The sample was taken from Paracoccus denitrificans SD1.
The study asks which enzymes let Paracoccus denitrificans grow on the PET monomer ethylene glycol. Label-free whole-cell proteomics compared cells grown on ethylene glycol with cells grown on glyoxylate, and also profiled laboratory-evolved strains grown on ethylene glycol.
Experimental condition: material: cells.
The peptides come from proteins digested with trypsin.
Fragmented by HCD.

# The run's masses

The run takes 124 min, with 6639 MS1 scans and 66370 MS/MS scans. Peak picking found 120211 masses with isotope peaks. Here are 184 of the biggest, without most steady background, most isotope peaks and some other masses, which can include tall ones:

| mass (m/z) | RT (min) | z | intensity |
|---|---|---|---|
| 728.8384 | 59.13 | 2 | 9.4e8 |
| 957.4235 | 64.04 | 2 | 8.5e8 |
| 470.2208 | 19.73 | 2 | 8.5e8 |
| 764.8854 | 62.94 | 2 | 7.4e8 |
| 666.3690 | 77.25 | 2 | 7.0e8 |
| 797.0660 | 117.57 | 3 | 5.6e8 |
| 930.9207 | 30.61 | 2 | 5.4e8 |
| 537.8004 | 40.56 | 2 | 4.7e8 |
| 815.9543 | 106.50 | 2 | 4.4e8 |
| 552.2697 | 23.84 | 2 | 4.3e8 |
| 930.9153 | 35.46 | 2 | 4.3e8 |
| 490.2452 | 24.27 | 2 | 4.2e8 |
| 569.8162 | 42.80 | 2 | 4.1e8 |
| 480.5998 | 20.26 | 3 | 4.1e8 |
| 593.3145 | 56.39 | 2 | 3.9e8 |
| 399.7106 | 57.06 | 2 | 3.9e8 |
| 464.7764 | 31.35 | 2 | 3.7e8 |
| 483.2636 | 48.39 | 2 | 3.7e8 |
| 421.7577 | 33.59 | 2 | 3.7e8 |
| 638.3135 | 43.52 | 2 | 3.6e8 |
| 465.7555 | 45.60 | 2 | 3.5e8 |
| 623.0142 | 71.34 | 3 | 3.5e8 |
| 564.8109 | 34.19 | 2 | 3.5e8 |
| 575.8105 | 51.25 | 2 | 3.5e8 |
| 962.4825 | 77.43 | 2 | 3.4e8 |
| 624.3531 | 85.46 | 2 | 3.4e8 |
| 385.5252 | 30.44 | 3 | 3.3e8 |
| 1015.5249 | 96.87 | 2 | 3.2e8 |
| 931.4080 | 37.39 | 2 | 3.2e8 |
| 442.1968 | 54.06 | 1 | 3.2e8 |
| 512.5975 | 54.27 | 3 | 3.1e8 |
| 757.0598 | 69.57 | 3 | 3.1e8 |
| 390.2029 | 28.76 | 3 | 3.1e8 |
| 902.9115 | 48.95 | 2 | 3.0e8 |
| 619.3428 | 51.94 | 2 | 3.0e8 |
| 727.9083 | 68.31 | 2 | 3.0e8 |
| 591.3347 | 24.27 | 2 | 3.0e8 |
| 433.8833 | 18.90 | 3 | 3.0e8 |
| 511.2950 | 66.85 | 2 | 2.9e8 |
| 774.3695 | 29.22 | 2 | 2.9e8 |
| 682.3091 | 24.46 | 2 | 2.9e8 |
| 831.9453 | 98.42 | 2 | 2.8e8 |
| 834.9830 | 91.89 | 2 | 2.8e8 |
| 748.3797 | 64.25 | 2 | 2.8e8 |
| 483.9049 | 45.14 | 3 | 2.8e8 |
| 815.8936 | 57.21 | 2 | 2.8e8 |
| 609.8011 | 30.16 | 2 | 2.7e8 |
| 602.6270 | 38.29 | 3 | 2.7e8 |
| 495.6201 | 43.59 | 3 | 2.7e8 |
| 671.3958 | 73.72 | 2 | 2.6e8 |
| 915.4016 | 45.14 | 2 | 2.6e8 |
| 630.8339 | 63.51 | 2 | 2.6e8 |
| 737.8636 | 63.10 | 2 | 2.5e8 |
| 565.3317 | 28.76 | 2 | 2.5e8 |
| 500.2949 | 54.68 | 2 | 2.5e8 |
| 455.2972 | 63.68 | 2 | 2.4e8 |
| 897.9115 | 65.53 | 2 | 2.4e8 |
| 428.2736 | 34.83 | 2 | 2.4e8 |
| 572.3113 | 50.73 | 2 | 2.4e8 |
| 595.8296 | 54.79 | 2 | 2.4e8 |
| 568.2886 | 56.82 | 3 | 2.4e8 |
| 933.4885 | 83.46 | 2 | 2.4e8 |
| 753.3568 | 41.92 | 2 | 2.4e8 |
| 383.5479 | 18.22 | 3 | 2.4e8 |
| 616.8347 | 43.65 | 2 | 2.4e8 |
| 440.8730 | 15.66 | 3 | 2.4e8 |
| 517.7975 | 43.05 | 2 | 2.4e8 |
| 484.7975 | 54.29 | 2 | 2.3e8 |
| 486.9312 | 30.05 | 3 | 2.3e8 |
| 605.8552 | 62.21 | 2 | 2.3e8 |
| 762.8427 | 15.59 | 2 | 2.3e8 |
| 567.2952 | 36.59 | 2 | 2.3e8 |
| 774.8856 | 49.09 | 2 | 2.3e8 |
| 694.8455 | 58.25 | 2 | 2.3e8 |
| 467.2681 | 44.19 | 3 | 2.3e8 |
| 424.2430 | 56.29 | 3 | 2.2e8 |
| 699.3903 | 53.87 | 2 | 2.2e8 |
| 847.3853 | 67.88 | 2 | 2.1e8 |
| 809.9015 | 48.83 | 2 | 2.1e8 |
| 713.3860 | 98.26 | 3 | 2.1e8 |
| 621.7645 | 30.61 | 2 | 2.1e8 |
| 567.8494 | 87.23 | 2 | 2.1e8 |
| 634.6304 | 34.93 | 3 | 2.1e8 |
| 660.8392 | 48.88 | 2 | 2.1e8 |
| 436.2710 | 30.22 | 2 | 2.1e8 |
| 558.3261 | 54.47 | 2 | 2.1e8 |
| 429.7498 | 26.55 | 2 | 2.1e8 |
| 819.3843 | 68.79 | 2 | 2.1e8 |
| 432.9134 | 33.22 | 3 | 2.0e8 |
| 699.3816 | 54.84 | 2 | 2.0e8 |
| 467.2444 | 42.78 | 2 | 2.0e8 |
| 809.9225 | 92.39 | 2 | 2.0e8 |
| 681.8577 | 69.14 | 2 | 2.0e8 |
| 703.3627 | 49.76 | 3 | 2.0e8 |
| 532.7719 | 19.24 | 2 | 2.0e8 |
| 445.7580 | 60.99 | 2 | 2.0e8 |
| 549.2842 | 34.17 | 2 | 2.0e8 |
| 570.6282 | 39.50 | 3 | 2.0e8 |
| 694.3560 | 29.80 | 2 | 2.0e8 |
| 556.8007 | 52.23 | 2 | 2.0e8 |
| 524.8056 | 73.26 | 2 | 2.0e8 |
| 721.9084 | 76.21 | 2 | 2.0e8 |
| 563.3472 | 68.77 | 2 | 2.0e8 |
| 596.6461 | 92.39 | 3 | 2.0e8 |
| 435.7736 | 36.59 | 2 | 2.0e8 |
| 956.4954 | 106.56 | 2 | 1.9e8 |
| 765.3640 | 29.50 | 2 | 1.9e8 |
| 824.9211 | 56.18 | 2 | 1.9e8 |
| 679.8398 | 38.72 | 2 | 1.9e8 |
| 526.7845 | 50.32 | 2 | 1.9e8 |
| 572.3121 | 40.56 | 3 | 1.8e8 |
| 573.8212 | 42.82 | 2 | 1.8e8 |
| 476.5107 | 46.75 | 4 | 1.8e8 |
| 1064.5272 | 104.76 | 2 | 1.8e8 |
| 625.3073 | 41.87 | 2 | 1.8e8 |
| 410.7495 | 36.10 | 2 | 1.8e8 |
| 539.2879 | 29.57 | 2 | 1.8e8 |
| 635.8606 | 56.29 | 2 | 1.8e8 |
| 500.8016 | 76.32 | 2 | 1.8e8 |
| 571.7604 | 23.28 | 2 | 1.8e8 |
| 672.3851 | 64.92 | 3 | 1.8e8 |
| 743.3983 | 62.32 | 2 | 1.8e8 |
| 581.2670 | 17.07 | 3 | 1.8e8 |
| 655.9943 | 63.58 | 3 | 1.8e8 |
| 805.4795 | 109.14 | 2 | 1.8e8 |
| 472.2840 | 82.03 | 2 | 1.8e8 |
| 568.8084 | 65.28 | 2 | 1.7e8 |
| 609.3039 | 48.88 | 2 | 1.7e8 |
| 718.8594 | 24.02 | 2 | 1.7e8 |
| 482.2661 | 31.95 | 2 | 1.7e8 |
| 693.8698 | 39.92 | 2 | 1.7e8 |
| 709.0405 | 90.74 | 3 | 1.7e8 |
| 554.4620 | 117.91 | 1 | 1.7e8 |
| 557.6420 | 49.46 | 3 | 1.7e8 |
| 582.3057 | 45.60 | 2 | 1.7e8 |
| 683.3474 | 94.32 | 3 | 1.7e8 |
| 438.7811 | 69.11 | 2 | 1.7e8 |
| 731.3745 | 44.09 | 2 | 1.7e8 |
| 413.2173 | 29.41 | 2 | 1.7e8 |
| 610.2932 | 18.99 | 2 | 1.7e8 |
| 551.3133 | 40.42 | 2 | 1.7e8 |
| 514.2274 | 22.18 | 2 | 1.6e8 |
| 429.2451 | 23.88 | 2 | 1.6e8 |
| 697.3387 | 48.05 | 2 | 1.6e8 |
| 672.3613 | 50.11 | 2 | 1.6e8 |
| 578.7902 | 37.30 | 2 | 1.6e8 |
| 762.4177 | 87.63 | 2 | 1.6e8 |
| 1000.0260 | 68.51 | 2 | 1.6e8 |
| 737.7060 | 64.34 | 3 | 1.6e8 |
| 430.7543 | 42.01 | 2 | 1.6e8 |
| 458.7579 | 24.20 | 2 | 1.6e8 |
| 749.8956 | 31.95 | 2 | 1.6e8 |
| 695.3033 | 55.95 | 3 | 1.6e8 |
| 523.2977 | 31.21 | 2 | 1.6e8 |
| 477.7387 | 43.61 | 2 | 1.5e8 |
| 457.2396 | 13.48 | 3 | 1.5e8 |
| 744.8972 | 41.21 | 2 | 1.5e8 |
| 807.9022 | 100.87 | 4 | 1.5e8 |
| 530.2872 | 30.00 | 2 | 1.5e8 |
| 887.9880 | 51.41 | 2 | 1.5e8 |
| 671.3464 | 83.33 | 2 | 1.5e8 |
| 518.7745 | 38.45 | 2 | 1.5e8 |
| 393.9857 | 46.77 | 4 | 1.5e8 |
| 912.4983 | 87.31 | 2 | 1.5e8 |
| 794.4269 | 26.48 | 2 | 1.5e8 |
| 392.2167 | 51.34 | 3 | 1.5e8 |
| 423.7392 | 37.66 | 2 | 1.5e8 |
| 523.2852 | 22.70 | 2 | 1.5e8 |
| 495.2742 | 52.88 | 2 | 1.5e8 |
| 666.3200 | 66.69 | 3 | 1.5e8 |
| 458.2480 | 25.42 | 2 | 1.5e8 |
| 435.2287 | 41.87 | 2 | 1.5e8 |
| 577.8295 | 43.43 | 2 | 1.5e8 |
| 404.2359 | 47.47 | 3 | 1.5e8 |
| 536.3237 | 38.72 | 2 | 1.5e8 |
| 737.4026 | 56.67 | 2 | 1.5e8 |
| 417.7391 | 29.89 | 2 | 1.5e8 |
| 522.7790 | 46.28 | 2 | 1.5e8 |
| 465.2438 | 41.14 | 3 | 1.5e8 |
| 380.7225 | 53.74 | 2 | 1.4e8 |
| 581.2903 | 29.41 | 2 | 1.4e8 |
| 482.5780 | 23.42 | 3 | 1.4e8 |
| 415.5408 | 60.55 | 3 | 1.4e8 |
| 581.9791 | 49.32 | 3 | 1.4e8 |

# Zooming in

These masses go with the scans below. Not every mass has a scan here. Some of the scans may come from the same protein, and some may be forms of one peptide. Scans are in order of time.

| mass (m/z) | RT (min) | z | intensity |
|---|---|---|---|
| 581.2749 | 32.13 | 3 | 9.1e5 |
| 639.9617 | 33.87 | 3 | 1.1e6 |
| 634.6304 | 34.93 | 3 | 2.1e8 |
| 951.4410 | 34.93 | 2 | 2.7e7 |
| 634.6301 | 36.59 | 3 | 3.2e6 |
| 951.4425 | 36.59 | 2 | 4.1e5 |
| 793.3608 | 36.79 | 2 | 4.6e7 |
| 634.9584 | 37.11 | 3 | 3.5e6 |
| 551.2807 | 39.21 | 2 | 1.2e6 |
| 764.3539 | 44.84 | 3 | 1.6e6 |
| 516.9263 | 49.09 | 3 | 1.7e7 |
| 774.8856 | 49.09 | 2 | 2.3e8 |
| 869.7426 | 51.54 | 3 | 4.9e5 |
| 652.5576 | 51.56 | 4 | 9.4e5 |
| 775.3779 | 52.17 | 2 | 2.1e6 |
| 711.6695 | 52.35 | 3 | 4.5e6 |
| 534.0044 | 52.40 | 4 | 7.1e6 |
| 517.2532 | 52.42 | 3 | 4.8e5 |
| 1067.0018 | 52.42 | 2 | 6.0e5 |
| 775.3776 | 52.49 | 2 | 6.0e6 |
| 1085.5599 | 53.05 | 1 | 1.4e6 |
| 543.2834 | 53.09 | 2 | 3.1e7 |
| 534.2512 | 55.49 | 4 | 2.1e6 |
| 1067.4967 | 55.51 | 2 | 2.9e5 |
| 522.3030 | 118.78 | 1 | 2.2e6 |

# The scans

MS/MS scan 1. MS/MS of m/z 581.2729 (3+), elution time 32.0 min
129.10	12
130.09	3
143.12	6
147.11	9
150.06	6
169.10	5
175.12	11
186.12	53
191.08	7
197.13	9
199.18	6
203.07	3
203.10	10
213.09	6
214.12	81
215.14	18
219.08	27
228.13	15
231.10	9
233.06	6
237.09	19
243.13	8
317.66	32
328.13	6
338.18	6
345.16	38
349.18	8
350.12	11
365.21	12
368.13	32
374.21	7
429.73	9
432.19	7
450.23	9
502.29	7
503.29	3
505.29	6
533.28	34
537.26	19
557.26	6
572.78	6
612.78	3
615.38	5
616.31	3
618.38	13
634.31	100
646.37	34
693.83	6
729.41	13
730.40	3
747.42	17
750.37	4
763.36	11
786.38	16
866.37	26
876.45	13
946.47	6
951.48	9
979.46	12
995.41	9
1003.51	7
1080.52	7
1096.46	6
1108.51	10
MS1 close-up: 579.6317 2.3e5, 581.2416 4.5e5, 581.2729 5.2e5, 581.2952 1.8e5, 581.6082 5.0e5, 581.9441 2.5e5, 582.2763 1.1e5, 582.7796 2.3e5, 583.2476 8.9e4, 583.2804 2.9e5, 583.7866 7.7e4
Match: RYGGVITECEPSTSSR (prob. 90%)
Peak labels:
634.31,y6+
214.12,internal GGV
646.37,b6+
533.28,b5+
317.66,y6++
866.37,y8+
537.26,y5+
215.14,internal IT
747.42,b7+
876.45,b8+
618.38,a6+
729.41,b7-H2O+
365.21,b7-H2O++
979.46,b9+
763.36,y7+
175.12,y1+
1108.51,b10+
203.10,internal TE-CO
995.41,y9+
197.13,internal IT-H2O
450.23,y4+
429.73,b8-H2O++
231.10,internal TE
349.18,y3+
1080.52,a10+
374.21,b7++
505.29,a5+
233.06,internal EC
1096.46,y10+
213.09,internal TE-H2O
616.31,y6-H2O+

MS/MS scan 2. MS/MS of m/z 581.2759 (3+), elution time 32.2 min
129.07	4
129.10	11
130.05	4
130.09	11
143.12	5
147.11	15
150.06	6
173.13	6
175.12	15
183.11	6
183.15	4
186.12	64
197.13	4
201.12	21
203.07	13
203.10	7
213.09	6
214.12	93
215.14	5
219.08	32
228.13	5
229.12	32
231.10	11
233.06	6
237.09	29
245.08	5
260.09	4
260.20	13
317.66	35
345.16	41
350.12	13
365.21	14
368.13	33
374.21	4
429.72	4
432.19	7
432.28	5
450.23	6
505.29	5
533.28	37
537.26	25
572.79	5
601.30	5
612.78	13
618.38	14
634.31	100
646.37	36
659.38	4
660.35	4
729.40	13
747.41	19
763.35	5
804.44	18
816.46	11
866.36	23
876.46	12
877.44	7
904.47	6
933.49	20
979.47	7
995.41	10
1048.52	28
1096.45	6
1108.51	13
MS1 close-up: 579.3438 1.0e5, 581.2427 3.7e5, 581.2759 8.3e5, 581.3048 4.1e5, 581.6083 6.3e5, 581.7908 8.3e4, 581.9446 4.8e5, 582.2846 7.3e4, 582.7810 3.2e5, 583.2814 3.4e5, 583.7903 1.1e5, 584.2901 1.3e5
Same precursor as scan 1 and at about the same time. The peaks in common include that scan's y4+, y5+, y6+, y6++, y7+, y8+, y9+ and y10+.
Match: RYGGVITECEPSTSSR (prob. 90%)
Peak labels:
634.31,y6+
214.12,internal GGV
533.28,b5+
646.37,b6+
317.66,y6++
537.26,y5+
866.36,y8+
747.41,b7+
175.12,y1+
365.21,b7-H2O++
618.38,a6+
1108.51,b10+
729.40,b7-H2O+
876.46,b8+
995.41,y9+
979.47,b9+
450.23,y4+
1096.45,y10+
505.29,a5+
763.35,y7+
374.21,b7++
429.72,b8-H2O++
Further peaks fit a co-eluting peptide: LDEGDTVTALK [z=2] - y1+ 147.11, b2+ 229.12, y2+ 260.20, y4+ 432.28, y8+ 804.44, y9+ 933.49, y10+ 1048.52

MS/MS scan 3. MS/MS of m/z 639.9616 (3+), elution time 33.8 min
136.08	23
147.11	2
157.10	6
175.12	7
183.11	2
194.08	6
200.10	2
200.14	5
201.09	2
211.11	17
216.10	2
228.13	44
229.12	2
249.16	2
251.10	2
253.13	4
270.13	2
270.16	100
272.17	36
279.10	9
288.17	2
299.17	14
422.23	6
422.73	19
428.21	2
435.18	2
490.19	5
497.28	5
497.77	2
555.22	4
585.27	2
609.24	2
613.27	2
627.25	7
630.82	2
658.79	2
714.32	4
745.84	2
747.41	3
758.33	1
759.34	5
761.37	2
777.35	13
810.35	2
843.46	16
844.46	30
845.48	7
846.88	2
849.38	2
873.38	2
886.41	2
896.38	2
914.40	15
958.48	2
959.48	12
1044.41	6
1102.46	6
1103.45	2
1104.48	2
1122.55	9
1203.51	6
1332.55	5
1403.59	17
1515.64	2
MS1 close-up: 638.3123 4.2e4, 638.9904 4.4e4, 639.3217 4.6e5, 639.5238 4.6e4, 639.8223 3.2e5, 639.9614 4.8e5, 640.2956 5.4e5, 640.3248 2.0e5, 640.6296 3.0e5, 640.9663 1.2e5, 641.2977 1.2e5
Match: VQAETGGDFVHP(ox)YNDPR (prob. 65%)
Peak labels:
228.13,b2+
272.17,y2+
136.08,imm. Y
211.11,b2-NH3+
914.40,y7+
299.17,b3+
777.35,y6+
175.12,y1+
490.19,internal YNDP
200.14,a2+
759.34,y6-H2O+
428.21,b4+
896.38,y7-H2O+
745.84,y13++
810.35,y14++
216.10,internal TGG
758.33,b8+

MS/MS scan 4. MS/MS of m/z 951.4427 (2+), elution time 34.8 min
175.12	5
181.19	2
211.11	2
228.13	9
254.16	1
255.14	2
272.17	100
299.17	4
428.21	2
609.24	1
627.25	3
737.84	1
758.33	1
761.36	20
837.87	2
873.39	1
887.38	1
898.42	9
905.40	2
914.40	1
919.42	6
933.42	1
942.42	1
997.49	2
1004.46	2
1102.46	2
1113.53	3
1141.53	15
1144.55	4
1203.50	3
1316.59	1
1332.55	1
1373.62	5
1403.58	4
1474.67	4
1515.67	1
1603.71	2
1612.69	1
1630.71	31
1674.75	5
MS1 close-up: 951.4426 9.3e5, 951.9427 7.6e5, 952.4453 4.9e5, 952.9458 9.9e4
Match: VQAETGGDFVHPYNDPR (prob. 99%)
Peak labels:
272.17,y2+
1630.71,b15+
761.36,y6+
1141.53,b11+
228.13,b2+
898.42,y7+
175.12,y1+
1373.62,y12+
1674.75,y15+
1474.67,y13+
299.17,b3+
1144.55,y9+
1113.53,a11+
1603.71,y14+
905.40,b9+
211.11,b2-NH3+
997.49,y8+
1004.46,b10+
255.14,y2-NH3+
837.87,y15++
428.21,b4+
1316.59,y11+
758.33,b8+
887.38,b9-H2O+
1515.67,b14+
1612.69,b15-H2O+
737.84,y13++
254.16,y2-H2O+

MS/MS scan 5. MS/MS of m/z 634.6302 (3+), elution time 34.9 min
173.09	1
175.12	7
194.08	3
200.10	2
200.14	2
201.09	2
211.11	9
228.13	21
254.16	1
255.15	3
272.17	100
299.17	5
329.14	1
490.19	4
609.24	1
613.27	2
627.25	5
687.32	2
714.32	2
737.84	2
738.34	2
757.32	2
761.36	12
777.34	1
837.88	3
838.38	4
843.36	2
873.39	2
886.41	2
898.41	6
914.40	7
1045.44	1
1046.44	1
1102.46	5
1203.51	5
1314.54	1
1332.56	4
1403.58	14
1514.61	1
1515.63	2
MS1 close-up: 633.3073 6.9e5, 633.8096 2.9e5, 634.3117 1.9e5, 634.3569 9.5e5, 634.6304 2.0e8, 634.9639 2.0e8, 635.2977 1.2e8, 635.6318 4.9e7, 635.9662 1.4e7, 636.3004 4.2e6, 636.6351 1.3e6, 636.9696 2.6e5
The same neutral mass as scan 4, at another charge and at about the same time. Shared peaks include scan 4's b2+, b3+, y1+, y2+, y6+, y7+, y13++ and y15++.
Match: VQAETGGDFVHPYNDPR (prob. 99%)
Peak labels:
272.17,y2+
228.13,b2+
761.36,y6+
211.11,b2-NH3+
175.12,y1+
898.41,y7+
299.17,b3+
838.38,y15++ 13C
490.19,internal PYND
255.15,y2-NH3+
837.88,y15++
738.34,y13++ 13C
687.32,y12++
200.14,a2+
200.10,internal QA
737.84,y13++
201.09,internal AE
254.16,y2-H2O+
173.09,internal AE-CO
329.14,internal QAE

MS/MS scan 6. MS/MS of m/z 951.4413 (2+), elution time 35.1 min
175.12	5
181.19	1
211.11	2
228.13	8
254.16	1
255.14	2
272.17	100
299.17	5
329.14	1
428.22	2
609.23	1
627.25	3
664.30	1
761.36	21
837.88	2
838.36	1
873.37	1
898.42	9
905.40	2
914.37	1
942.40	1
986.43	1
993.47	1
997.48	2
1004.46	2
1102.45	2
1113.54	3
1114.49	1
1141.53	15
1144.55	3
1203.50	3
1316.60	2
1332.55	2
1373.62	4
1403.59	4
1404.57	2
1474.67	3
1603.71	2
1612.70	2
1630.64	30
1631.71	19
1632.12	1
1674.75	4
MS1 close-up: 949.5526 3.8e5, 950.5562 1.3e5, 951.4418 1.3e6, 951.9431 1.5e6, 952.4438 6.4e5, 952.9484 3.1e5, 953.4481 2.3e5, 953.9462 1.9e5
Same neutral mass as scan 5, in a different charge state and at about the same time. The peaks in common include that scan's b2+, b3+, y1+, y2+, y6+, y7+ and y15++.
Match: VQAETGGDFVHPYNDPR (prob. 99%)
Peak labels:
272.17,y2+
761.36,y6+
1141.53,b11+
898.42,y7+
228.13,b2+
299.17,b3+
175.12,y1+
1373.62,y12+
1674.75,y15+
1474.67,y13+
1144.55,y9+
1113.54,a11+
1316.60,y11+
255.14,y2-NH3+
905.40,b9+
1004.46,b10+
1612.70,b15-H2O+
997.48,y8+
1603.71,y14+
837.88,y15++
428.22,b4+
211.11,b2-NH3+
329.14,internal QAE
254.16,y2-H2O+

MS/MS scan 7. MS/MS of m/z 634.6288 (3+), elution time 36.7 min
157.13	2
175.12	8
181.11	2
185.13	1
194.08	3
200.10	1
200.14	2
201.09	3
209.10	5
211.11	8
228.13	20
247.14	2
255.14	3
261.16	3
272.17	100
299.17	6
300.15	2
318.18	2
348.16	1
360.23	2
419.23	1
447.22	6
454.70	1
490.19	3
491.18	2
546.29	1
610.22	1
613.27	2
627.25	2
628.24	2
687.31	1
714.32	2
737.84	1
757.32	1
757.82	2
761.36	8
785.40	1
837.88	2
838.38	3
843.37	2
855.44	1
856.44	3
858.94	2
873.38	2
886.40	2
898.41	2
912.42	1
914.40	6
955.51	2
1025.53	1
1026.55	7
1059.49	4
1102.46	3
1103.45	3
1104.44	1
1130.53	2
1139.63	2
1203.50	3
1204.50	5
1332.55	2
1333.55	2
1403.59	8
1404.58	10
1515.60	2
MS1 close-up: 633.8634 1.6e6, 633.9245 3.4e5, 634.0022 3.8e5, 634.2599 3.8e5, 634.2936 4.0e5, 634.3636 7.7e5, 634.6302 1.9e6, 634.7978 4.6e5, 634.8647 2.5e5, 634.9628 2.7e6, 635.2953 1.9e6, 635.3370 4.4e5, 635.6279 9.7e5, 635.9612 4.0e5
The same neutral mass as scan 6, in a different charge state, but 2 min later. The peaks in common include scan 6's b2+, b3+, y1+, y2+, y6+, y7+ and y15++.
Match: VQAETGGDFVHPYNDPR (prob. 99%)
Peak labels:
272.17,y2+
228.13,b2+
211.11,b2-NH3+
175.12,y1+
761.36,y6+
299.17,b3+
490.19,internal PYND
838.38,y15++ 13C
255.14,y2-NH3+
201.09,internal AE
898.41,y7+
247.14,internal FV
837.88,y15++
200.14,a2+
200.10,internal QA
737.84,y13++
687.31,y12++

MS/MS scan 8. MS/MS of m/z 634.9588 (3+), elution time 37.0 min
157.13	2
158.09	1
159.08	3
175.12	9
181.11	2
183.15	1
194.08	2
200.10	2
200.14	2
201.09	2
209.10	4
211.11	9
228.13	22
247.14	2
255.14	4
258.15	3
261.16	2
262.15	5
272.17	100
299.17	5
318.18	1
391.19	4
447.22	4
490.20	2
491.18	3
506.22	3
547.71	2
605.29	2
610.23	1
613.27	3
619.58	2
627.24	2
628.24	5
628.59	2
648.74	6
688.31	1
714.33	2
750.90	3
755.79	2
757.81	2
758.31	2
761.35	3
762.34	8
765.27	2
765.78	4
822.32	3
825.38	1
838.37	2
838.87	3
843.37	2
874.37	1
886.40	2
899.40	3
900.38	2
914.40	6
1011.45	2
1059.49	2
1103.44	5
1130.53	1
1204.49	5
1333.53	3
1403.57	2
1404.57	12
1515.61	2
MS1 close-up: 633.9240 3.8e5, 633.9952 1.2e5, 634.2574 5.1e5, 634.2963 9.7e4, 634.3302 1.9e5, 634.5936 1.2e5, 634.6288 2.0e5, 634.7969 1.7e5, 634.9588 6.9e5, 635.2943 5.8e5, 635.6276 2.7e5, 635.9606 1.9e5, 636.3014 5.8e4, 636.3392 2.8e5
Relative to scan 4, this peptide measures about 0.98 Da heavier. Shared peaks include scan 4's b2+, b3+, y1+ and y2+. Shifted by that mass, divided by the ion's charge: that scan's y6+ to 762.34, y7+ to 899.40, y15++ to 838.37.
Match: VQAETGGDFVHPYN(deam)DPR (prob. 80%)
Peak labels:
272.17,y2+
228.13,b2+
211.11,b2-NH3+
175.12,y1+
762.34,y6+
299.17,b3+
255.14,y2-NH3+
491.18,internal PYN(deam)D
899.40,y7+
838.87,y15++ 13C
159.08,internal TG
201.09,internal AE
838.37,y15++
200.14,a2+
200.10,internal QA
247.14,internal FV
158.09,y1-NH3+

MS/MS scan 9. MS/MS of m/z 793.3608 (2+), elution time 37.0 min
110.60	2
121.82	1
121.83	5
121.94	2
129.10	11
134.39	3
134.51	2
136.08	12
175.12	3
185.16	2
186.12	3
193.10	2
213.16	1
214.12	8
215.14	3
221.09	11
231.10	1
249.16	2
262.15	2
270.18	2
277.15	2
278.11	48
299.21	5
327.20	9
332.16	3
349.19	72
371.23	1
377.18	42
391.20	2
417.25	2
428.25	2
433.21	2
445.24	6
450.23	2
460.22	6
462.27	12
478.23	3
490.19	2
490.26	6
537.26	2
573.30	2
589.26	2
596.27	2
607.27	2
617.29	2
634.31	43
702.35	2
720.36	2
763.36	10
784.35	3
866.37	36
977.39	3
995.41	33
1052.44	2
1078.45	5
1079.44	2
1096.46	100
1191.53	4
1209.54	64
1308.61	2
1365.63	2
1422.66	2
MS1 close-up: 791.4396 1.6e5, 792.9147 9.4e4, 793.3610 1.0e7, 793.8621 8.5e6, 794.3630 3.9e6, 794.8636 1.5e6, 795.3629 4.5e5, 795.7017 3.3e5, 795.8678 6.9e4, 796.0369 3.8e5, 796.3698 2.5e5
Against scan 1, this peptide measures about 156.09 Da lighter. Shared peaks include that scan's y3+, y4+, y5+, y6+, y7+, y8+, y9+ and y10+. Moved by the same mass: scan 1's b6+ to 490.26 (b5+ here), b8+ to 720.36 (b7+ here).
Match: YGGVITECEPSTSSR (prob. 90%)
Peak labels:
1096.46,y10+
349.19,y3+
1209.54,y11+
278.11,b3+
634.31,y6+
377.18,b4+
866.37,y8+
995.41,y9+
462.27,a5+
136.08,imm. Y
221.09,b2+
763.36,y7+
327.20,internal GGVI
214.12,internal GGV
490.26,b5+
1078.45,y10-H2O+
1191.53,y11-H2O+
332.16,y3-NH3+
175.12,y1+
215.14,internal IT
977.39,y9-H2O+
784.35,p-H2O++
450.23,y4+
1422.66,y14+
617.29,y6-NH3+
1365.63,y13+
573.30,b6-H2O+
185.16,internal VI-CO
262.15,y2+
433.21,y4-NH3+
1308.61,y12+
1079.44,y10-NH3+
193.10,a2+
596.27,y11-H2O++
270.18,internal GVI
537.26,y5+
720.36,b7+
702.35,b7-H2O+
213.16,internal VI
371.23,internal GVIT
231.10,internal TE

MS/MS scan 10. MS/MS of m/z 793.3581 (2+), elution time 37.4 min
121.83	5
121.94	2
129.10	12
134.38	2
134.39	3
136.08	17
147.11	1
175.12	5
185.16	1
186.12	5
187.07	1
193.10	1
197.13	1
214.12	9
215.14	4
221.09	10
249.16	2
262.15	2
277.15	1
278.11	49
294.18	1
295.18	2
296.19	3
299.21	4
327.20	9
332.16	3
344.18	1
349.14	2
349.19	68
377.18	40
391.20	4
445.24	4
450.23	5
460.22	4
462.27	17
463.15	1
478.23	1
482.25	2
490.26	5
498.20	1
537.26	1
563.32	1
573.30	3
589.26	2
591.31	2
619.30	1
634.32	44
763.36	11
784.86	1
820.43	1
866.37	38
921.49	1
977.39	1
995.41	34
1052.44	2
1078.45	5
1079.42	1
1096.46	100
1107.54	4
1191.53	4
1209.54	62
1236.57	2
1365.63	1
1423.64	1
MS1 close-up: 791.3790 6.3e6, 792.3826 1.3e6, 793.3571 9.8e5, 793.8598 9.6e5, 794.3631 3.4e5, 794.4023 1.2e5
The same precursor as scan 9 and at about the same time. Shared peaks include that scan's y5+, y6+, y7+, y8+, y9+, y10+, y11+ and y13+.
Match: YGGVITECEPSTSSR (prob. 90%)
Peak labels:
1096.46,y10+
349.19,y3+
1209.54,y11+
278.11,b3+
634.32,y6+
377.18,b4+
866.37,y8+
995.41,y9+
462.27,a5+
136.08,imm. Y
763.36,y7+
221.09,b2+
327.20,internal GGVI
214.12,internal GGV
490.26,b5+
175.12,y1+
1078.45,y10-H2O+
450.23,y4+
1191.53,y11-H2O+
215.14,internal IT
573.30,b6-H2O+
332.16,y3-NH3+
262.15,y2+
591.31,b6+
1079.42,y10-NH3+
537.26,y5+
197.13,internal IT-H2O
193.10,a2+
463.15,internal TECE
977.39,y9-H2O+
1365.63,y13+
563.32,a6+
344.18,internal ITE

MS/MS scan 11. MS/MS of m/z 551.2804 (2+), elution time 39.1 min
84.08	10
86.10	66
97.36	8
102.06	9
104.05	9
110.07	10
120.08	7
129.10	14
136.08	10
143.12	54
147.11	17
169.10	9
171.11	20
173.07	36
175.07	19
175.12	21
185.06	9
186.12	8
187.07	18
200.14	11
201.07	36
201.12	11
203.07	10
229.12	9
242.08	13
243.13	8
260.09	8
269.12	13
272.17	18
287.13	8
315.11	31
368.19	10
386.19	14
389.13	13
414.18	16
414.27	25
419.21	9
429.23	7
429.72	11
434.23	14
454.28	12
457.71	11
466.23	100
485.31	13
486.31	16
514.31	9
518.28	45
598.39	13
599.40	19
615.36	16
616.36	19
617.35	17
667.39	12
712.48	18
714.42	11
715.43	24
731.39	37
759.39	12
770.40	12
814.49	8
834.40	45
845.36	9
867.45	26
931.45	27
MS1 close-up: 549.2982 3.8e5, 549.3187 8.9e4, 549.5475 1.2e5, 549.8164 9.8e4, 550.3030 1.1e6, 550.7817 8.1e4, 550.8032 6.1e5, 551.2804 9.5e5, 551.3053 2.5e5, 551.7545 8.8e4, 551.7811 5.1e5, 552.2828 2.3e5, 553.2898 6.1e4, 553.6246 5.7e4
Match: GIPCNVVM[+15.9949]PR (prob. 90%)
Peak labels:
466.23,y8++
86.10,imm. L/I
143.12,a2+
518.28,y4+
834.40,y7+
731.39,y6+
201.07,internal PC
173.07,internal PC-CO
315.11,internal PCN
931.45,y8+
867.45,y8-CH4SO+
175.12,y1+
171.11,b2+
272.17,y2+
617.35,y5+
414.18,internal PCNV
434.23,y8-CH4SO++
770.40,y7-CH4SO+
454.28,y4-CH4SO+
667.39,y6-CH4SO+
457.71,y8-NH3++
104.05,imm. M
419.21,y3+
Further peaks fit a co-eluting peptide: DSGELIAPAVK [z=2] - y1+ 147.11, b2+ 203.07, b3+ 260.09, b4+ 389.13, y4+ 414.27, y5+ 485.31, y6+ 598.39

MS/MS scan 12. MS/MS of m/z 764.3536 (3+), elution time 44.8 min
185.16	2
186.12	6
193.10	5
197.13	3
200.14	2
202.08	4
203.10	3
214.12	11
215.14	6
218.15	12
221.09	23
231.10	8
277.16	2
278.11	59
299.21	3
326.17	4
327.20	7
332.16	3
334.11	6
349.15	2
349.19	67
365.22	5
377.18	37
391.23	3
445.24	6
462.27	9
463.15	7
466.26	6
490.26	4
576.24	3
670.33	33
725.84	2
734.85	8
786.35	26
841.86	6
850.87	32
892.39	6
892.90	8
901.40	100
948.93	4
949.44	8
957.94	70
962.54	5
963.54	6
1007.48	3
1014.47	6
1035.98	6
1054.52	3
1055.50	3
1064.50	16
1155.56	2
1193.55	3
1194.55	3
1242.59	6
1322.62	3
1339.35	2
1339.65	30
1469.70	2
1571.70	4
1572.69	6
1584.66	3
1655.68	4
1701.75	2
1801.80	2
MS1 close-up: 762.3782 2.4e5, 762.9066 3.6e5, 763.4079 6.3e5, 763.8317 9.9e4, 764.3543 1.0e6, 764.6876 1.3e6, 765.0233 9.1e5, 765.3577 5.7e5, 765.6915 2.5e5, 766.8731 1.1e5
Compared with scan 9, this peptide measures about 705.33 Da heavier. Shared peaks include scan 9's b2+, b3+, b4+ and b5+. Shifted by that mass: that scan's y3+ to 1054.52 (y9+ here), y4+ to 1155.56 (y10+ here), y5+ to 1242.59 (y11+ here), y6+ to 1339.65 (y12+ here), y8+ to 1571.70 (y14+ here).
Match: YGGVITECEPSTSSREETFAK (prob. 90%)
Peak labels:
901.40,y16++
957.94,y17++
349.19,a4+
278.11,b3+
377.18,b4+
670.33,y12++
850.87,y15++
1339.65,y12+
786.35,y14++
221.09,b2+
1064.50,y20++
218.15,y2+
214.12,internal GGV
462.27,a5+
949.44,y17-H2O++ 13C
734.85,y13++
231.10,internal TE
892.90,y16-H2O++ 13C
327.20,internal GGVI
463.15,internal TECE
1035.98,y19++
215.14,internal IT
466.26,y4+
334.11,internal TEC
892.39,y16-H2O++
1242.59,y11+
841.86,y15-H2O++
1572.69,y14+ 13C
365.22,y3+
193.10,a2+
490.26,b5+
1571.70,y14+
948.93,y17-H2O++
197.13,internal IT-H2O
1007.48,y18++
1054.52,y9+
1055.50,y20-H2O++
203.10,internal TE-CO
1322.62,y12-NH3+
725.84,y13-H2O++
200.14,y2-H2O+
1801.80,y16+
1155.56,y10+

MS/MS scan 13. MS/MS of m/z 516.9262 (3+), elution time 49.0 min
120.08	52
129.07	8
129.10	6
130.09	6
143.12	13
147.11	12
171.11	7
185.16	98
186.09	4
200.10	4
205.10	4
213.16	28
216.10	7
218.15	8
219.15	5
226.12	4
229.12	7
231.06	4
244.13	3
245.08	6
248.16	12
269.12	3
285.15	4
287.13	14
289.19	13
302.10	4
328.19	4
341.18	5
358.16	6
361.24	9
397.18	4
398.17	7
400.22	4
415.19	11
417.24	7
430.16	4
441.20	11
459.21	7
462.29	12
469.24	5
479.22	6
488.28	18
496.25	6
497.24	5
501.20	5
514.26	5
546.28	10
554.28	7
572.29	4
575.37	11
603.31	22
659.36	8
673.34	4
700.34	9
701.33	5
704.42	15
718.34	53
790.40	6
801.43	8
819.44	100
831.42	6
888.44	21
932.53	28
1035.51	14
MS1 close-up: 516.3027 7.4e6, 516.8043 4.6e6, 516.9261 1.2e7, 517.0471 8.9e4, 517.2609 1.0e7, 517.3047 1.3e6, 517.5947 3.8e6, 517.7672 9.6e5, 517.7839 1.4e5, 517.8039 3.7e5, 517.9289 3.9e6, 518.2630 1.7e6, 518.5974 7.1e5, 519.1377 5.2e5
Match: GATNAVFGLDDAQAAK (prob. 99%)
Peak labels:
718.34,y7+
120.08,imm. F
603.31,y6+
888.44,y9+
488.28,y5+
287.13,internal ATN
1035.51,y10+
289.19,y3+
147.11,y1+
415.19,b5+
700.34,b8-H2O+
218.15,y2+
129.07,b2+
398.17,b5-NH3+
417.24,y4+
130.09,y1-NH3+
496.25,b6-H2O+
129.10,y1-H2O+
701.33,b8-NH3+
514.26,b6+
497.24,b6-NH3+
397.18,b5-H2O+
430.16,internal DDAQ
400.22,y4-NH3+
285.15,internal NAV
302.10,internal DDA
269.12,internal ATN-H2O

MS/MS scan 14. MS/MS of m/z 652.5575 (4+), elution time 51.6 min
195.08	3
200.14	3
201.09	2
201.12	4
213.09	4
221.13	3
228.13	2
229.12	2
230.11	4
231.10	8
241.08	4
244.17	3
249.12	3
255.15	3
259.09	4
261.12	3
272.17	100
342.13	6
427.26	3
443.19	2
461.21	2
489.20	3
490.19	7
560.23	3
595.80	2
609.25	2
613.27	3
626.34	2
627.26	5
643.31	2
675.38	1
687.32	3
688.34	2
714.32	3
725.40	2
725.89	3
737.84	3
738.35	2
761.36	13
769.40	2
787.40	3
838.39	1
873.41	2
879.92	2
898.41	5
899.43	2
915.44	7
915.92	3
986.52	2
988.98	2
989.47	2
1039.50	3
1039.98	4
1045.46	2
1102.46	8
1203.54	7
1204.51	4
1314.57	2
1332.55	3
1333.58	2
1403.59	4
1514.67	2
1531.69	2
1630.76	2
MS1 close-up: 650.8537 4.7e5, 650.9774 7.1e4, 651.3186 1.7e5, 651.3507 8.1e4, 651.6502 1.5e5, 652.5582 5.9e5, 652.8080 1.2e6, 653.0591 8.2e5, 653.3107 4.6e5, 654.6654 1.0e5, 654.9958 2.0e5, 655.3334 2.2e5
Against scan 4, this peptide measures about 705.33 Da heavier. The peaks in common include that scan's y2+, y6+, y7+ and y13++.
Match: EETFAKVQAETGGDFVHPYNDPR (prob. 90%)
Peak labels:
272.17,y2+
761.36,y6+
231.10,a2+
490.19,internal PYND
342.13,b3-H2O+
898.41,y7+
259.09,b2+
241.08,b2-H2O+
213.09,internal DP
687.32,y12++
737.84,y13++
489.20,b4-H2O+
787.40,b7-H2O+
221.13,internal TF-CO
261.12,internal PY
200.14,internal AK
427.26,internal AKVQ
560.23,b5-H2O+
249.12,internal TF
255.15,y2-NH3+
201.09,internal AE
688.34,b6-H2O+
228.13,internal VQ

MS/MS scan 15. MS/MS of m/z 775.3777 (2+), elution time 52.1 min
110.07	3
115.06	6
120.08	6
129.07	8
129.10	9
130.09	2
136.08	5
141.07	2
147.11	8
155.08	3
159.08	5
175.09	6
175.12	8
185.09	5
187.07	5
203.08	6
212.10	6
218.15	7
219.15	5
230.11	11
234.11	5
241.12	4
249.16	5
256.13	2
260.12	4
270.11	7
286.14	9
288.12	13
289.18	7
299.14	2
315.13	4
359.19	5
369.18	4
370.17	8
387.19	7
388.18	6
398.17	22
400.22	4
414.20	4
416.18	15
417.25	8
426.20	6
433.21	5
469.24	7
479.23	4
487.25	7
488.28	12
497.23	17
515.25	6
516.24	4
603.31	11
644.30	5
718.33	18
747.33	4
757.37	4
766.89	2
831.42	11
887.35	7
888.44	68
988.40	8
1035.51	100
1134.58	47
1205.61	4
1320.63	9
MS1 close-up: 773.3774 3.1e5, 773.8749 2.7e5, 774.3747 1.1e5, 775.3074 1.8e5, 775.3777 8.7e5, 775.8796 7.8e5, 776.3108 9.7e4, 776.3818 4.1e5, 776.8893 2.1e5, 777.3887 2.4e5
Against scan 13, this peptide measures about 0.98 Da heavier. Shared peaks include that scan's y2+, y3+, y4+, y5+, y6+, y7+, y9+ and y10+. Moved by the same mass: scan 13's b5+ to 416.18, b6+ to 515.25.
Match: GATN(deam)AVFGLDDAQAAK (prob. 99%)
Peak labels:
1035.51,y10+
888.44,y9+
1134.58,y11+
398.17,b5-H2O+
718.33,y7+
497.23,b6-H2O+
416.18,b5+
288.12,internal ATN(deam)
488.28,y5+
603.31,y6+
831.42,y8+
230.11,b3+
1320.63,y13+
129.10,y1-H2O+
286.14,internal N(deam)AV
147.11,y1+
417.25,y4+
129.07,b2+
270.11,internal ATN(deam)-H2O
387.19,internal TN(deam)AV
289.18,y3+
218.15,y2+
487.25,a6+
212.10,b3-H2O+
515.25,b6+
120.08,imm. F
388.18,a5+
187.07,internal N(deam)A
159.08,internal N(deam)A-CO
644.30,b7-H2O+
433.21,internal N(deam)AVF
1205.61,y12+
400.22,y4-NH3+
315.13,internal DAQ
130.09,y1-NH3+

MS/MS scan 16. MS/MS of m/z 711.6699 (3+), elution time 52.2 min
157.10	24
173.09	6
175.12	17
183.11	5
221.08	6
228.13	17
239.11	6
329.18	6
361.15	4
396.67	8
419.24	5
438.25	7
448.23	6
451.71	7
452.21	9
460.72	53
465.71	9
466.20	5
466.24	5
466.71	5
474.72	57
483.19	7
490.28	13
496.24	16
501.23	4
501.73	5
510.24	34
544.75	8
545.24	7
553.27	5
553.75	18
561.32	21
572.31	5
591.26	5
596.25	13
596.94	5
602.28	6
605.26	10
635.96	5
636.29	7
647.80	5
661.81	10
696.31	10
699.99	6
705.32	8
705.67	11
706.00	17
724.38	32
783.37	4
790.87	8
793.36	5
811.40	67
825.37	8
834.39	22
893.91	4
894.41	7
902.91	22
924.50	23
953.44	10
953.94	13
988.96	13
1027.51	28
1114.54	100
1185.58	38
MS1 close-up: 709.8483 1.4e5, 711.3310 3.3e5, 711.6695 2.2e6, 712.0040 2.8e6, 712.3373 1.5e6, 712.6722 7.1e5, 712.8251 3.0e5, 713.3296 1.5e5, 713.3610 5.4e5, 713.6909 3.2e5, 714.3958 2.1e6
Match: GVATHSSGNHASCLSYAAMLR (prob. 90%)
Peak labels:
1114.54,y10+
474.72,b10++
1185.58,y11+
510.24,b11++
724.38,y6+
1027.51,y9+
157.10,b2+
924.50,y8+
902.91,y17++
834.39,y16++
561.32,y5+
553.75,b12++
175.12,y1+
228.13,b3+
706.00,p-NH3+++
953.94,y18++ 13C
490.28,y4+
596.25,b13-H2O++
988.96,y19++
705.67,p-H2O+++
953.44,y18++
605.26,b13++
696.31,b15-H2O++
465.71,b10-H2O++
790.87,y15++
544.75,b12-H2O++
825.37,y16-H2O++
636.29,y18+++ 13C
894.41,y17-H2O++ 13C
438.25,a5+
545.24,b12-NH3++
239.11,internal TH
448.23,b5-H2O+
329.18,b4+
173.09,internal AT
466.71,b10-NH3++ 13C
419.24,y3+
501.73,b11-H2O++ 13C
466.20,b10-NH3++
553.27,b6+
793.36,b9-H2O+
466.24,b5+
635.96,y18+++
501.23,b11-H2O++
893.91,y17-H2O++

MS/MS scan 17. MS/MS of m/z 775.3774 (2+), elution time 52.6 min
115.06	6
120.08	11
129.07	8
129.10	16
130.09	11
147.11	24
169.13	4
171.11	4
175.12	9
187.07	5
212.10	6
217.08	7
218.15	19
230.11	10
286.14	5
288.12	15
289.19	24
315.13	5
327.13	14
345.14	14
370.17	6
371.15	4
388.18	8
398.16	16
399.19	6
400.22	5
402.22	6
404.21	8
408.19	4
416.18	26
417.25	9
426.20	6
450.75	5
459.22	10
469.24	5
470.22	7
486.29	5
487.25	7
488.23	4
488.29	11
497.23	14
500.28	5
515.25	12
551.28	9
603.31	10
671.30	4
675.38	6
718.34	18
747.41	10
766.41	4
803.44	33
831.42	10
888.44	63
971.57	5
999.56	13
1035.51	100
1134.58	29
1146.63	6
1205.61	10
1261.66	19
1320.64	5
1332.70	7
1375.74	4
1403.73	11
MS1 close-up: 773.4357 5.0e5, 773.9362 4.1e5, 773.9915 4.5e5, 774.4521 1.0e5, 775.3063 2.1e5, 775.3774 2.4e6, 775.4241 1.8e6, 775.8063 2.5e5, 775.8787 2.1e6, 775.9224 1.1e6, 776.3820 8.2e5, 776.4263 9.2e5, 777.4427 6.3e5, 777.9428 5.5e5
Same precursor as scan 15. Shared peaks include scan 15's y6+, y7+, y8+, y9+, y10+, y11+, y12+ and y13+.
Match: GATN(deam)AVFGLDDAQAAK (prob. 99%)
Peak labels:
1035.51,y10+
888.44,y9+
1134.58,y11+
416.18,b5+
289.19,y3+
147.11,y1+
218.15,y2+
718.34,y7+
398.16,b5-H2O+
129.10,y1-H2O+
288.12,internal ATN(deam)
327.13,b4-H2O+
345.14,b4+
497.23,b6-H2O+
515.25,b6+
120.08,imm. F
130.09,y1-NH3+
831.42,y8+
603.31,y6+
1205.61,y12+
230.11,b3+
417.25,y4+
129.07,b2+
388.18,a5+
487.25,a6+
217.08,internal TN(deam)
212.10,b3-H2O+
315.13,internal DAQ
1320.64,y13+
187.07,internal N(deam)A
286.14,internal N(deam)AV
400.22,y4-NH3+
171.11,internal AV

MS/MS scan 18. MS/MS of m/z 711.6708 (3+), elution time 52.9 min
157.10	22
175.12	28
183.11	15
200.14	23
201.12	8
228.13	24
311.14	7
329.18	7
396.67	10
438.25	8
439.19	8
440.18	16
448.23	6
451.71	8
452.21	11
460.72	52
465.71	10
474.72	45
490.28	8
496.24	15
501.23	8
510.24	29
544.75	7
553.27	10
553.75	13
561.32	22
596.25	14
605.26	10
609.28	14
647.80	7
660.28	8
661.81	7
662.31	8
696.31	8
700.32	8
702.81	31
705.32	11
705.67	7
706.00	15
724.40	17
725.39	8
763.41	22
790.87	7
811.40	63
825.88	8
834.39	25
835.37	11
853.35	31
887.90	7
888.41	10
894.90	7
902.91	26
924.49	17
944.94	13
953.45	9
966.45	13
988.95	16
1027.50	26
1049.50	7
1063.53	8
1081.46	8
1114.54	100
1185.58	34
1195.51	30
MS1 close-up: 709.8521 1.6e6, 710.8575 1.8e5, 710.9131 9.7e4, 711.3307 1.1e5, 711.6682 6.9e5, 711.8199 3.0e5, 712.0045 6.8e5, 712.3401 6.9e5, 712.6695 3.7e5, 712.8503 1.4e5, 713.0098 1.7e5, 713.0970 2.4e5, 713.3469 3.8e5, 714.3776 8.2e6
Same precursor as scan 16. Shared peaks include scan 16's y9+, y10+, y11+, y15++, y16++, y17++, y18++ and y19++.
Match: GVATHSSGNHASCLSYAAMLR (prob. 90%)
Peak labels:
1114.54,y10+
811.40,y7+
474.72,b10++
1185.58,y11+
510.24,b11++
175.12,y1+
1027.50,y9+
902.91,y17++
834.39,y16++
228.13,b3+
200.14,a3+
561.32,y5+
157.10,b2+
924.49,y8+
988.95,y19++
706.00,p-NH3+++
183.11,internal LS-H2O
596.25,b13-H2O++
944.94,y18-NH3++
553.75,b12++
705.32,b15++
605.26,b13++
553.27,b6+
465.71,b10-H2O++
953.45,y18++
662.31,b14++ 13C
490.28,y4+
201.12,internal LS
696.31,b15-H2O++
825.88,y16-NH3++
501.23,b11-H2O++
329.18,b4+
705.67,p-H2O+++
661.81,b14++
544.75,b12-H2O++
790.87,y15++
448.23,b5-H2O+

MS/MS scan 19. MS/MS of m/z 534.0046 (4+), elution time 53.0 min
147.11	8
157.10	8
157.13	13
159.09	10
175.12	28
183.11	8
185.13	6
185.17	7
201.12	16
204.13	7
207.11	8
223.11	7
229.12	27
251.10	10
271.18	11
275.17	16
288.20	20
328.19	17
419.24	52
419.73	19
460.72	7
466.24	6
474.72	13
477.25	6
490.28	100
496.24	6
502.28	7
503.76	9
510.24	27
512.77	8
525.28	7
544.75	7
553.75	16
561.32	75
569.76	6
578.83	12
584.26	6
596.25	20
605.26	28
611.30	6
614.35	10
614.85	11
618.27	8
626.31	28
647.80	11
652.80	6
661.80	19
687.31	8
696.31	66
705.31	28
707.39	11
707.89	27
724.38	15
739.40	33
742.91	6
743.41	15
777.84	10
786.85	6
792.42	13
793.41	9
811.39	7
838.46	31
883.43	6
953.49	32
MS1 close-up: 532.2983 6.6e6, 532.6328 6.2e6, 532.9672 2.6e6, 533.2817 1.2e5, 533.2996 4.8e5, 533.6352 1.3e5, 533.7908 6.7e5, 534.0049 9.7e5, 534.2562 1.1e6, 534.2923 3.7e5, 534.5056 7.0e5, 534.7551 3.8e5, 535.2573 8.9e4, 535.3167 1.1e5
The same neutral mass as scan 18, at another charge and at about the same time. The peaks in common include scan 18's b11++, b12++, b13++, b14++, b15++, y1+, y4+ and y5+.
Match: GVATHSSGNHASCLSYAAMLR (prob. 90%)
Peak labels:
490.28,y4+
561.32,y5+
696.31,b15-H2O++
419.24,y3+
705.31,b15++
605.26,b13++
175.12,y1+
510.24,b11++
288.20,y2+
596.25,b13-H2O++
661.80,b14++
553.75,b12++
201.12,internal LS
724.38,y6+
474.72,b10++
271.18,y2-NH3+
251.10,internal SY
777.84,b16-H2O++
183.11,internal LS-H2O
157.10,b2+
544.75,b12-H2O++
223.11,internal SY-CO
466.24,b5+
786.85,b16++

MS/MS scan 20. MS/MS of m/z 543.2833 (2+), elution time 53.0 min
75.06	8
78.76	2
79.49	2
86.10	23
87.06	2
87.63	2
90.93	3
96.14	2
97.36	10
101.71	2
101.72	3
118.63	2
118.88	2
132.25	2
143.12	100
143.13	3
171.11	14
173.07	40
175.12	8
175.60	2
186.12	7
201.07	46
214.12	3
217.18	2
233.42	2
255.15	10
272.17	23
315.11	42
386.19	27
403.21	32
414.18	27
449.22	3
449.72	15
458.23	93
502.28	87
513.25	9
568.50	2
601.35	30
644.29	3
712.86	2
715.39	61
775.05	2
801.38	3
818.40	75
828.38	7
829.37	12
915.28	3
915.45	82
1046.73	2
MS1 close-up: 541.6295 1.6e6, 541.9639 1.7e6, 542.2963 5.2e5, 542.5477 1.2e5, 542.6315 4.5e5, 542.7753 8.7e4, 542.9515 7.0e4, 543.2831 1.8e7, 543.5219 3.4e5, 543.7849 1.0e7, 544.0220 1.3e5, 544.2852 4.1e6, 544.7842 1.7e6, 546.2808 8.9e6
Against scan 11, this peptide measures about 15.99 Da lighter. Shared peaks include that scan's b2+, y1+ and y2+. Shifted by that mass: scan 11's y3+ to 403.21, y4+ to 502.28, y5+ to 601.35, y6+ to 715.39, y7+ to 818.40.
Match: GIPCNVVMPR (prob. 90%)
Peak labels:
143.12,a2+
458.23,y8++
502.28,y4+
915.45,y8+
818.40,y7+
715.39,y6+
201.07,internal PC
315.11,internal PCN
173.07,internal PC-CO
403.21,y3+
601.35,y5+
386.19,y3-NH3+
414.18,internal PCNV
272.17,y2+
86.10,imm. L/I
449.72,y8-NH3++
171.11,b2+
255.15,y2-NH3+
513.25,internal PCNVV
175.12,y1+
186.12,internal NV-CO
801.38,y7-NH3+
214.12,internal NV
87.06,imm. N

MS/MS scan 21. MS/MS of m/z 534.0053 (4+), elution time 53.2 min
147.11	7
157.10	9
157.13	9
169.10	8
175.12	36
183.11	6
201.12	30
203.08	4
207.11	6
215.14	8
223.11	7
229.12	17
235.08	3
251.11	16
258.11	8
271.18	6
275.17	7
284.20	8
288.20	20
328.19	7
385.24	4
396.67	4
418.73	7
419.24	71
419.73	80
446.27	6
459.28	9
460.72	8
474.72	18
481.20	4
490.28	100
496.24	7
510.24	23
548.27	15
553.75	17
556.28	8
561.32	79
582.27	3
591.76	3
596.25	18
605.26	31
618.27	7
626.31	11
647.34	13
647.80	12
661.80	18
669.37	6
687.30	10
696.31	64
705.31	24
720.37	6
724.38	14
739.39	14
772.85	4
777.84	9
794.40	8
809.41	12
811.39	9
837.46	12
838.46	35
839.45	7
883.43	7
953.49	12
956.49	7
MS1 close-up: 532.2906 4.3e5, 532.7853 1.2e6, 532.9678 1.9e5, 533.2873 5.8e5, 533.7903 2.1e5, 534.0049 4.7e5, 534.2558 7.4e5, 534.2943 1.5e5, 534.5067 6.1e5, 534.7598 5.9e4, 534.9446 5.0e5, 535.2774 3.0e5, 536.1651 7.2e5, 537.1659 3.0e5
The same neutral mass as scan 18, at another charge and at about the same time. Shared peaks include scan 18's b11++, b12++, b13++, b14++, b15++, y1+, y4+ and y5+.
Match: GVATHSSGNHASCLSYAAMLR (prob. 90%)
Peak labels:
490.28,y4+
561.32,y5+
419.24,y3+
696.31,b15-H2O++
175.12,y1+
605.26,b13++
201.12,internal LS
705.31,b15++
510.24,b11++
288.20,y2+
661.80,b14++
596.25,b13-H2O++
474.72,b10++
553.75,b12++
724.38,y6+
157.10,b2+
777.84,b16-H2O++
271.18,y2-NH3+
183.11,internal LS-H2O
203.08,internal AM

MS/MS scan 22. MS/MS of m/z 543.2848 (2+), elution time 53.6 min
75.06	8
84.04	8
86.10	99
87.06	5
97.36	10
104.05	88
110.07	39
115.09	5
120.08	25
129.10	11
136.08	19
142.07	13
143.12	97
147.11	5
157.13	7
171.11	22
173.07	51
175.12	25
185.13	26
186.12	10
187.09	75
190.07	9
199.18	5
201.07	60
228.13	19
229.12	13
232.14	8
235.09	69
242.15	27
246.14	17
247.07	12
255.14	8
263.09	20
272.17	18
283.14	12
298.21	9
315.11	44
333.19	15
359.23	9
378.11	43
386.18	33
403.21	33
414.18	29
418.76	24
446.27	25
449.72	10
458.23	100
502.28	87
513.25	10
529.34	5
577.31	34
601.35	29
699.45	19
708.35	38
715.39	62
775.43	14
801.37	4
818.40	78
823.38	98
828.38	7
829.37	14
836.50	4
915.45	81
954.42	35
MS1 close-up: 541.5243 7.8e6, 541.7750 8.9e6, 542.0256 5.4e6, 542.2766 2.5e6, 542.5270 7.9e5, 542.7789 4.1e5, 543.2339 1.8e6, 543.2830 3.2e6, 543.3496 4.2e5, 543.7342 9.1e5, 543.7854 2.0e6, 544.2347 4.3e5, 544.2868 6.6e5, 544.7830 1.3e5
The same precursor as scan 20. Shared peaks include that scan's y2+, y3+, y4+, y5+, y6+, y7+, y8+ and y8++.
Match: GIPCNVVMPR (prob. 90%)
Peak labels:
458.23,y8++
86.10,imm. L/I
143.12,a2+
104.05,imm. M
502.28,y4+
915.45,y8+
818.40,y7+
715.39,y6+
201.07,internal PC
173.07,internal PC-CO
315.11,internal PCN
403.21,y3+
386.18,y3-NH3+
414.18,internal PCNV
601.35,y5+
175.12,y1+
171.11,b2+
272.17,y2+
513.25,internal PCNVV
449.72,y8-NH3++
255.14,y2-NH3+
87.06,imm. N
801.37,y7-NH3+
Further peaks fit a co-eluting peptide: MMDMMLTGR [z=2] - y2+ 232.14, b2+ 263.09, y3+ 333.19, b3+ 378.11, y4+ 446.27, y5+ 577.31, y6+ 708.35, y7+ 823.38, y8+ 954.42

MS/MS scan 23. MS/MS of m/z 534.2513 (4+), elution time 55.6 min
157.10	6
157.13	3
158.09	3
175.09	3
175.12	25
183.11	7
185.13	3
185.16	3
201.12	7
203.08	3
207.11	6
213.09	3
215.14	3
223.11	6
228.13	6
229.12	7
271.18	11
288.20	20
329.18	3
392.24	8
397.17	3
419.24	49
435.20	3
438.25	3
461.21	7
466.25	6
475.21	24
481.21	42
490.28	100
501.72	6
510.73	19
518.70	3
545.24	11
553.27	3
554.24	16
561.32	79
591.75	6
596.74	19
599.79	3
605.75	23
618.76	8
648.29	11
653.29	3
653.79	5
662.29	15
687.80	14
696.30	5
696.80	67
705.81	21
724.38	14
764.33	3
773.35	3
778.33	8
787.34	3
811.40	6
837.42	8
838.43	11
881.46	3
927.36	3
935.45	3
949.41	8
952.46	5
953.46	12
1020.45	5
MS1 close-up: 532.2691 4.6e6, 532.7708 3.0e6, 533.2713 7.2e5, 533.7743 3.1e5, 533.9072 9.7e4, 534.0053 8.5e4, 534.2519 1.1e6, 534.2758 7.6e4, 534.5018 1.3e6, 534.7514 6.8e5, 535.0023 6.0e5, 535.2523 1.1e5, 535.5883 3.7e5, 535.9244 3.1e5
Against scan 21, the neutral mass is about 0.98 Da heavier. Recurring here: that scan's b2+, y1+, y2+, y3+, y4+, y5+ and y6+. Shifted by that mass, divided by the ion's charge: that scan's b10++ to 475.21, b11++ to 510.73, b12++ to 554.24, b13++ to 605.75, b14++ to 662.29.
Match: GVATHSSGN[+0.9840]HASCLSYAAMLR (prob. 85%)
Peak labels:
490.28,y4+
561.32,y5+
696.80,b15-H2O++
419.24,y3+
175.12,y1+
475.21,b10++
605.75,b13++
705.81,b15++
288.20,y2+
510.73,b11++
596.74,b13-H2O++
554.24,b12++
662.29,b14++
724.38,y6+
271.18,y2-NH3+
545.24,b12-H2O++
778.33,b16-H2O++
949.41,b10+
201.12,internal LS
183.11,internal LS-H2O
157.10,b2+
228.13,b3+
466.25,b5+
501.72,b11-H2O++
1020.45,b11+
175.09,internal AM-CO
653.29,b14-H2O++
158.09,y1-NH3+
787.34,b16++
553.27,b6+
438.25,a5+
203.08,internal AM
329.18,b4+

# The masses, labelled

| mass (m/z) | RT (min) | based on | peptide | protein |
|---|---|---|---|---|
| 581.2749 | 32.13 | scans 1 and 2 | RYGGVITECEPSTSSR | bhcB |
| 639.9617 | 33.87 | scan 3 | VQAETGGDFVHP(ox)YNDPR (uncertain) | bhcB, if the peptide is right |
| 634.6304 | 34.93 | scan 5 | VQAETGGDFVHPYNDPR | bhcB |
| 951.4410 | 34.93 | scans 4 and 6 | VQAETGGDFVHPYNDPR | bhcB |
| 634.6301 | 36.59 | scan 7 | VQAETGGDFVHPYNDPR | bhcB |
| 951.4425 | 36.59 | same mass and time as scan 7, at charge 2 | VQAETGGDFVHPYNDPR | bhcB |
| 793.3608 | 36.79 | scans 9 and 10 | YGGVITECEPSTSSR | bhcB |
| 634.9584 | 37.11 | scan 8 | VQAETGGDFVHPYN(deam)DPR (uncertain) | bhcB, if the peptide is right |
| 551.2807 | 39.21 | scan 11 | GIPCNVVM[+15.9949]PR | bhcB |
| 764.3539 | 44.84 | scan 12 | YGGVITECEPSTSSREETFAK | bhcB |
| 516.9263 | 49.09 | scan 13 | GATNAVFGLDDAQAAK | bhcB |
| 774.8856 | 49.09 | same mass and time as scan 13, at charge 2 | GATNAVFGLDDAQAAK | bhcB |
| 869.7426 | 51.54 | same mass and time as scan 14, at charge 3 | EETFAKVQAETGGDFVHPYNDPR | bhcB |
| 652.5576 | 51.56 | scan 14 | EETFAKVQAETGGDFVHPYNDPR | bhcB |
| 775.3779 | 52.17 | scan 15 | GATN(deam)AVFGLDDAQAAK | bhcB |
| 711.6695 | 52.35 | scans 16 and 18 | GVATHSSGNHASCLSYAAMLR | bhcB |
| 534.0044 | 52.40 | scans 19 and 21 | GVATHSSGNHASCLSYAAMLR | bhcB |
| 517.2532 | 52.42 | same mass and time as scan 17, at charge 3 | GATN(deam)AVFGLDDAQAAK | bhcB |
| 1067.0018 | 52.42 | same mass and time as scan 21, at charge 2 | GVATHSSGNHASCLSYAAMLR | bhcB |
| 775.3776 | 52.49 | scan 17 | GATN(deam)AVFGLDDAQAAK | bhcB |
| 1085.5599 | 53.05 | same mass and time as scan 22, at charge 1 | GIPCNVVMPR | bhcB |
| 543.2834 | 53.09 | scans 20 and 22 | GIPCNVVMPR | bhcB |
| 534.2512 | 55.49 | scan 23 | GVATHSSGN[+0.9840]HASCLSYAAMLR | bhcB |
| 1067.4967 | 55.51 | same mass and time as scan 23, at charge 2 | GVATHSSGN[+0.9840]HASCLSYAAMLR | bhcB |
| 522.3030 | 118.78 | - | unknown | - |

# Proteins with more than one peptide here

- Scans 1, 2, 4, 5, 6, 7, 9, 10, 11, 12, 13, 14, 15, 16, 17, 18, 19, 20, 21, 22 and 23: 8 peptides of beta-hydroxyaspartate dehydratase (bhcB, A1B8Z2). These scans cover residues 56-102 and 114-152 of its 315 residues. Scans 3 and 8 may belong here too.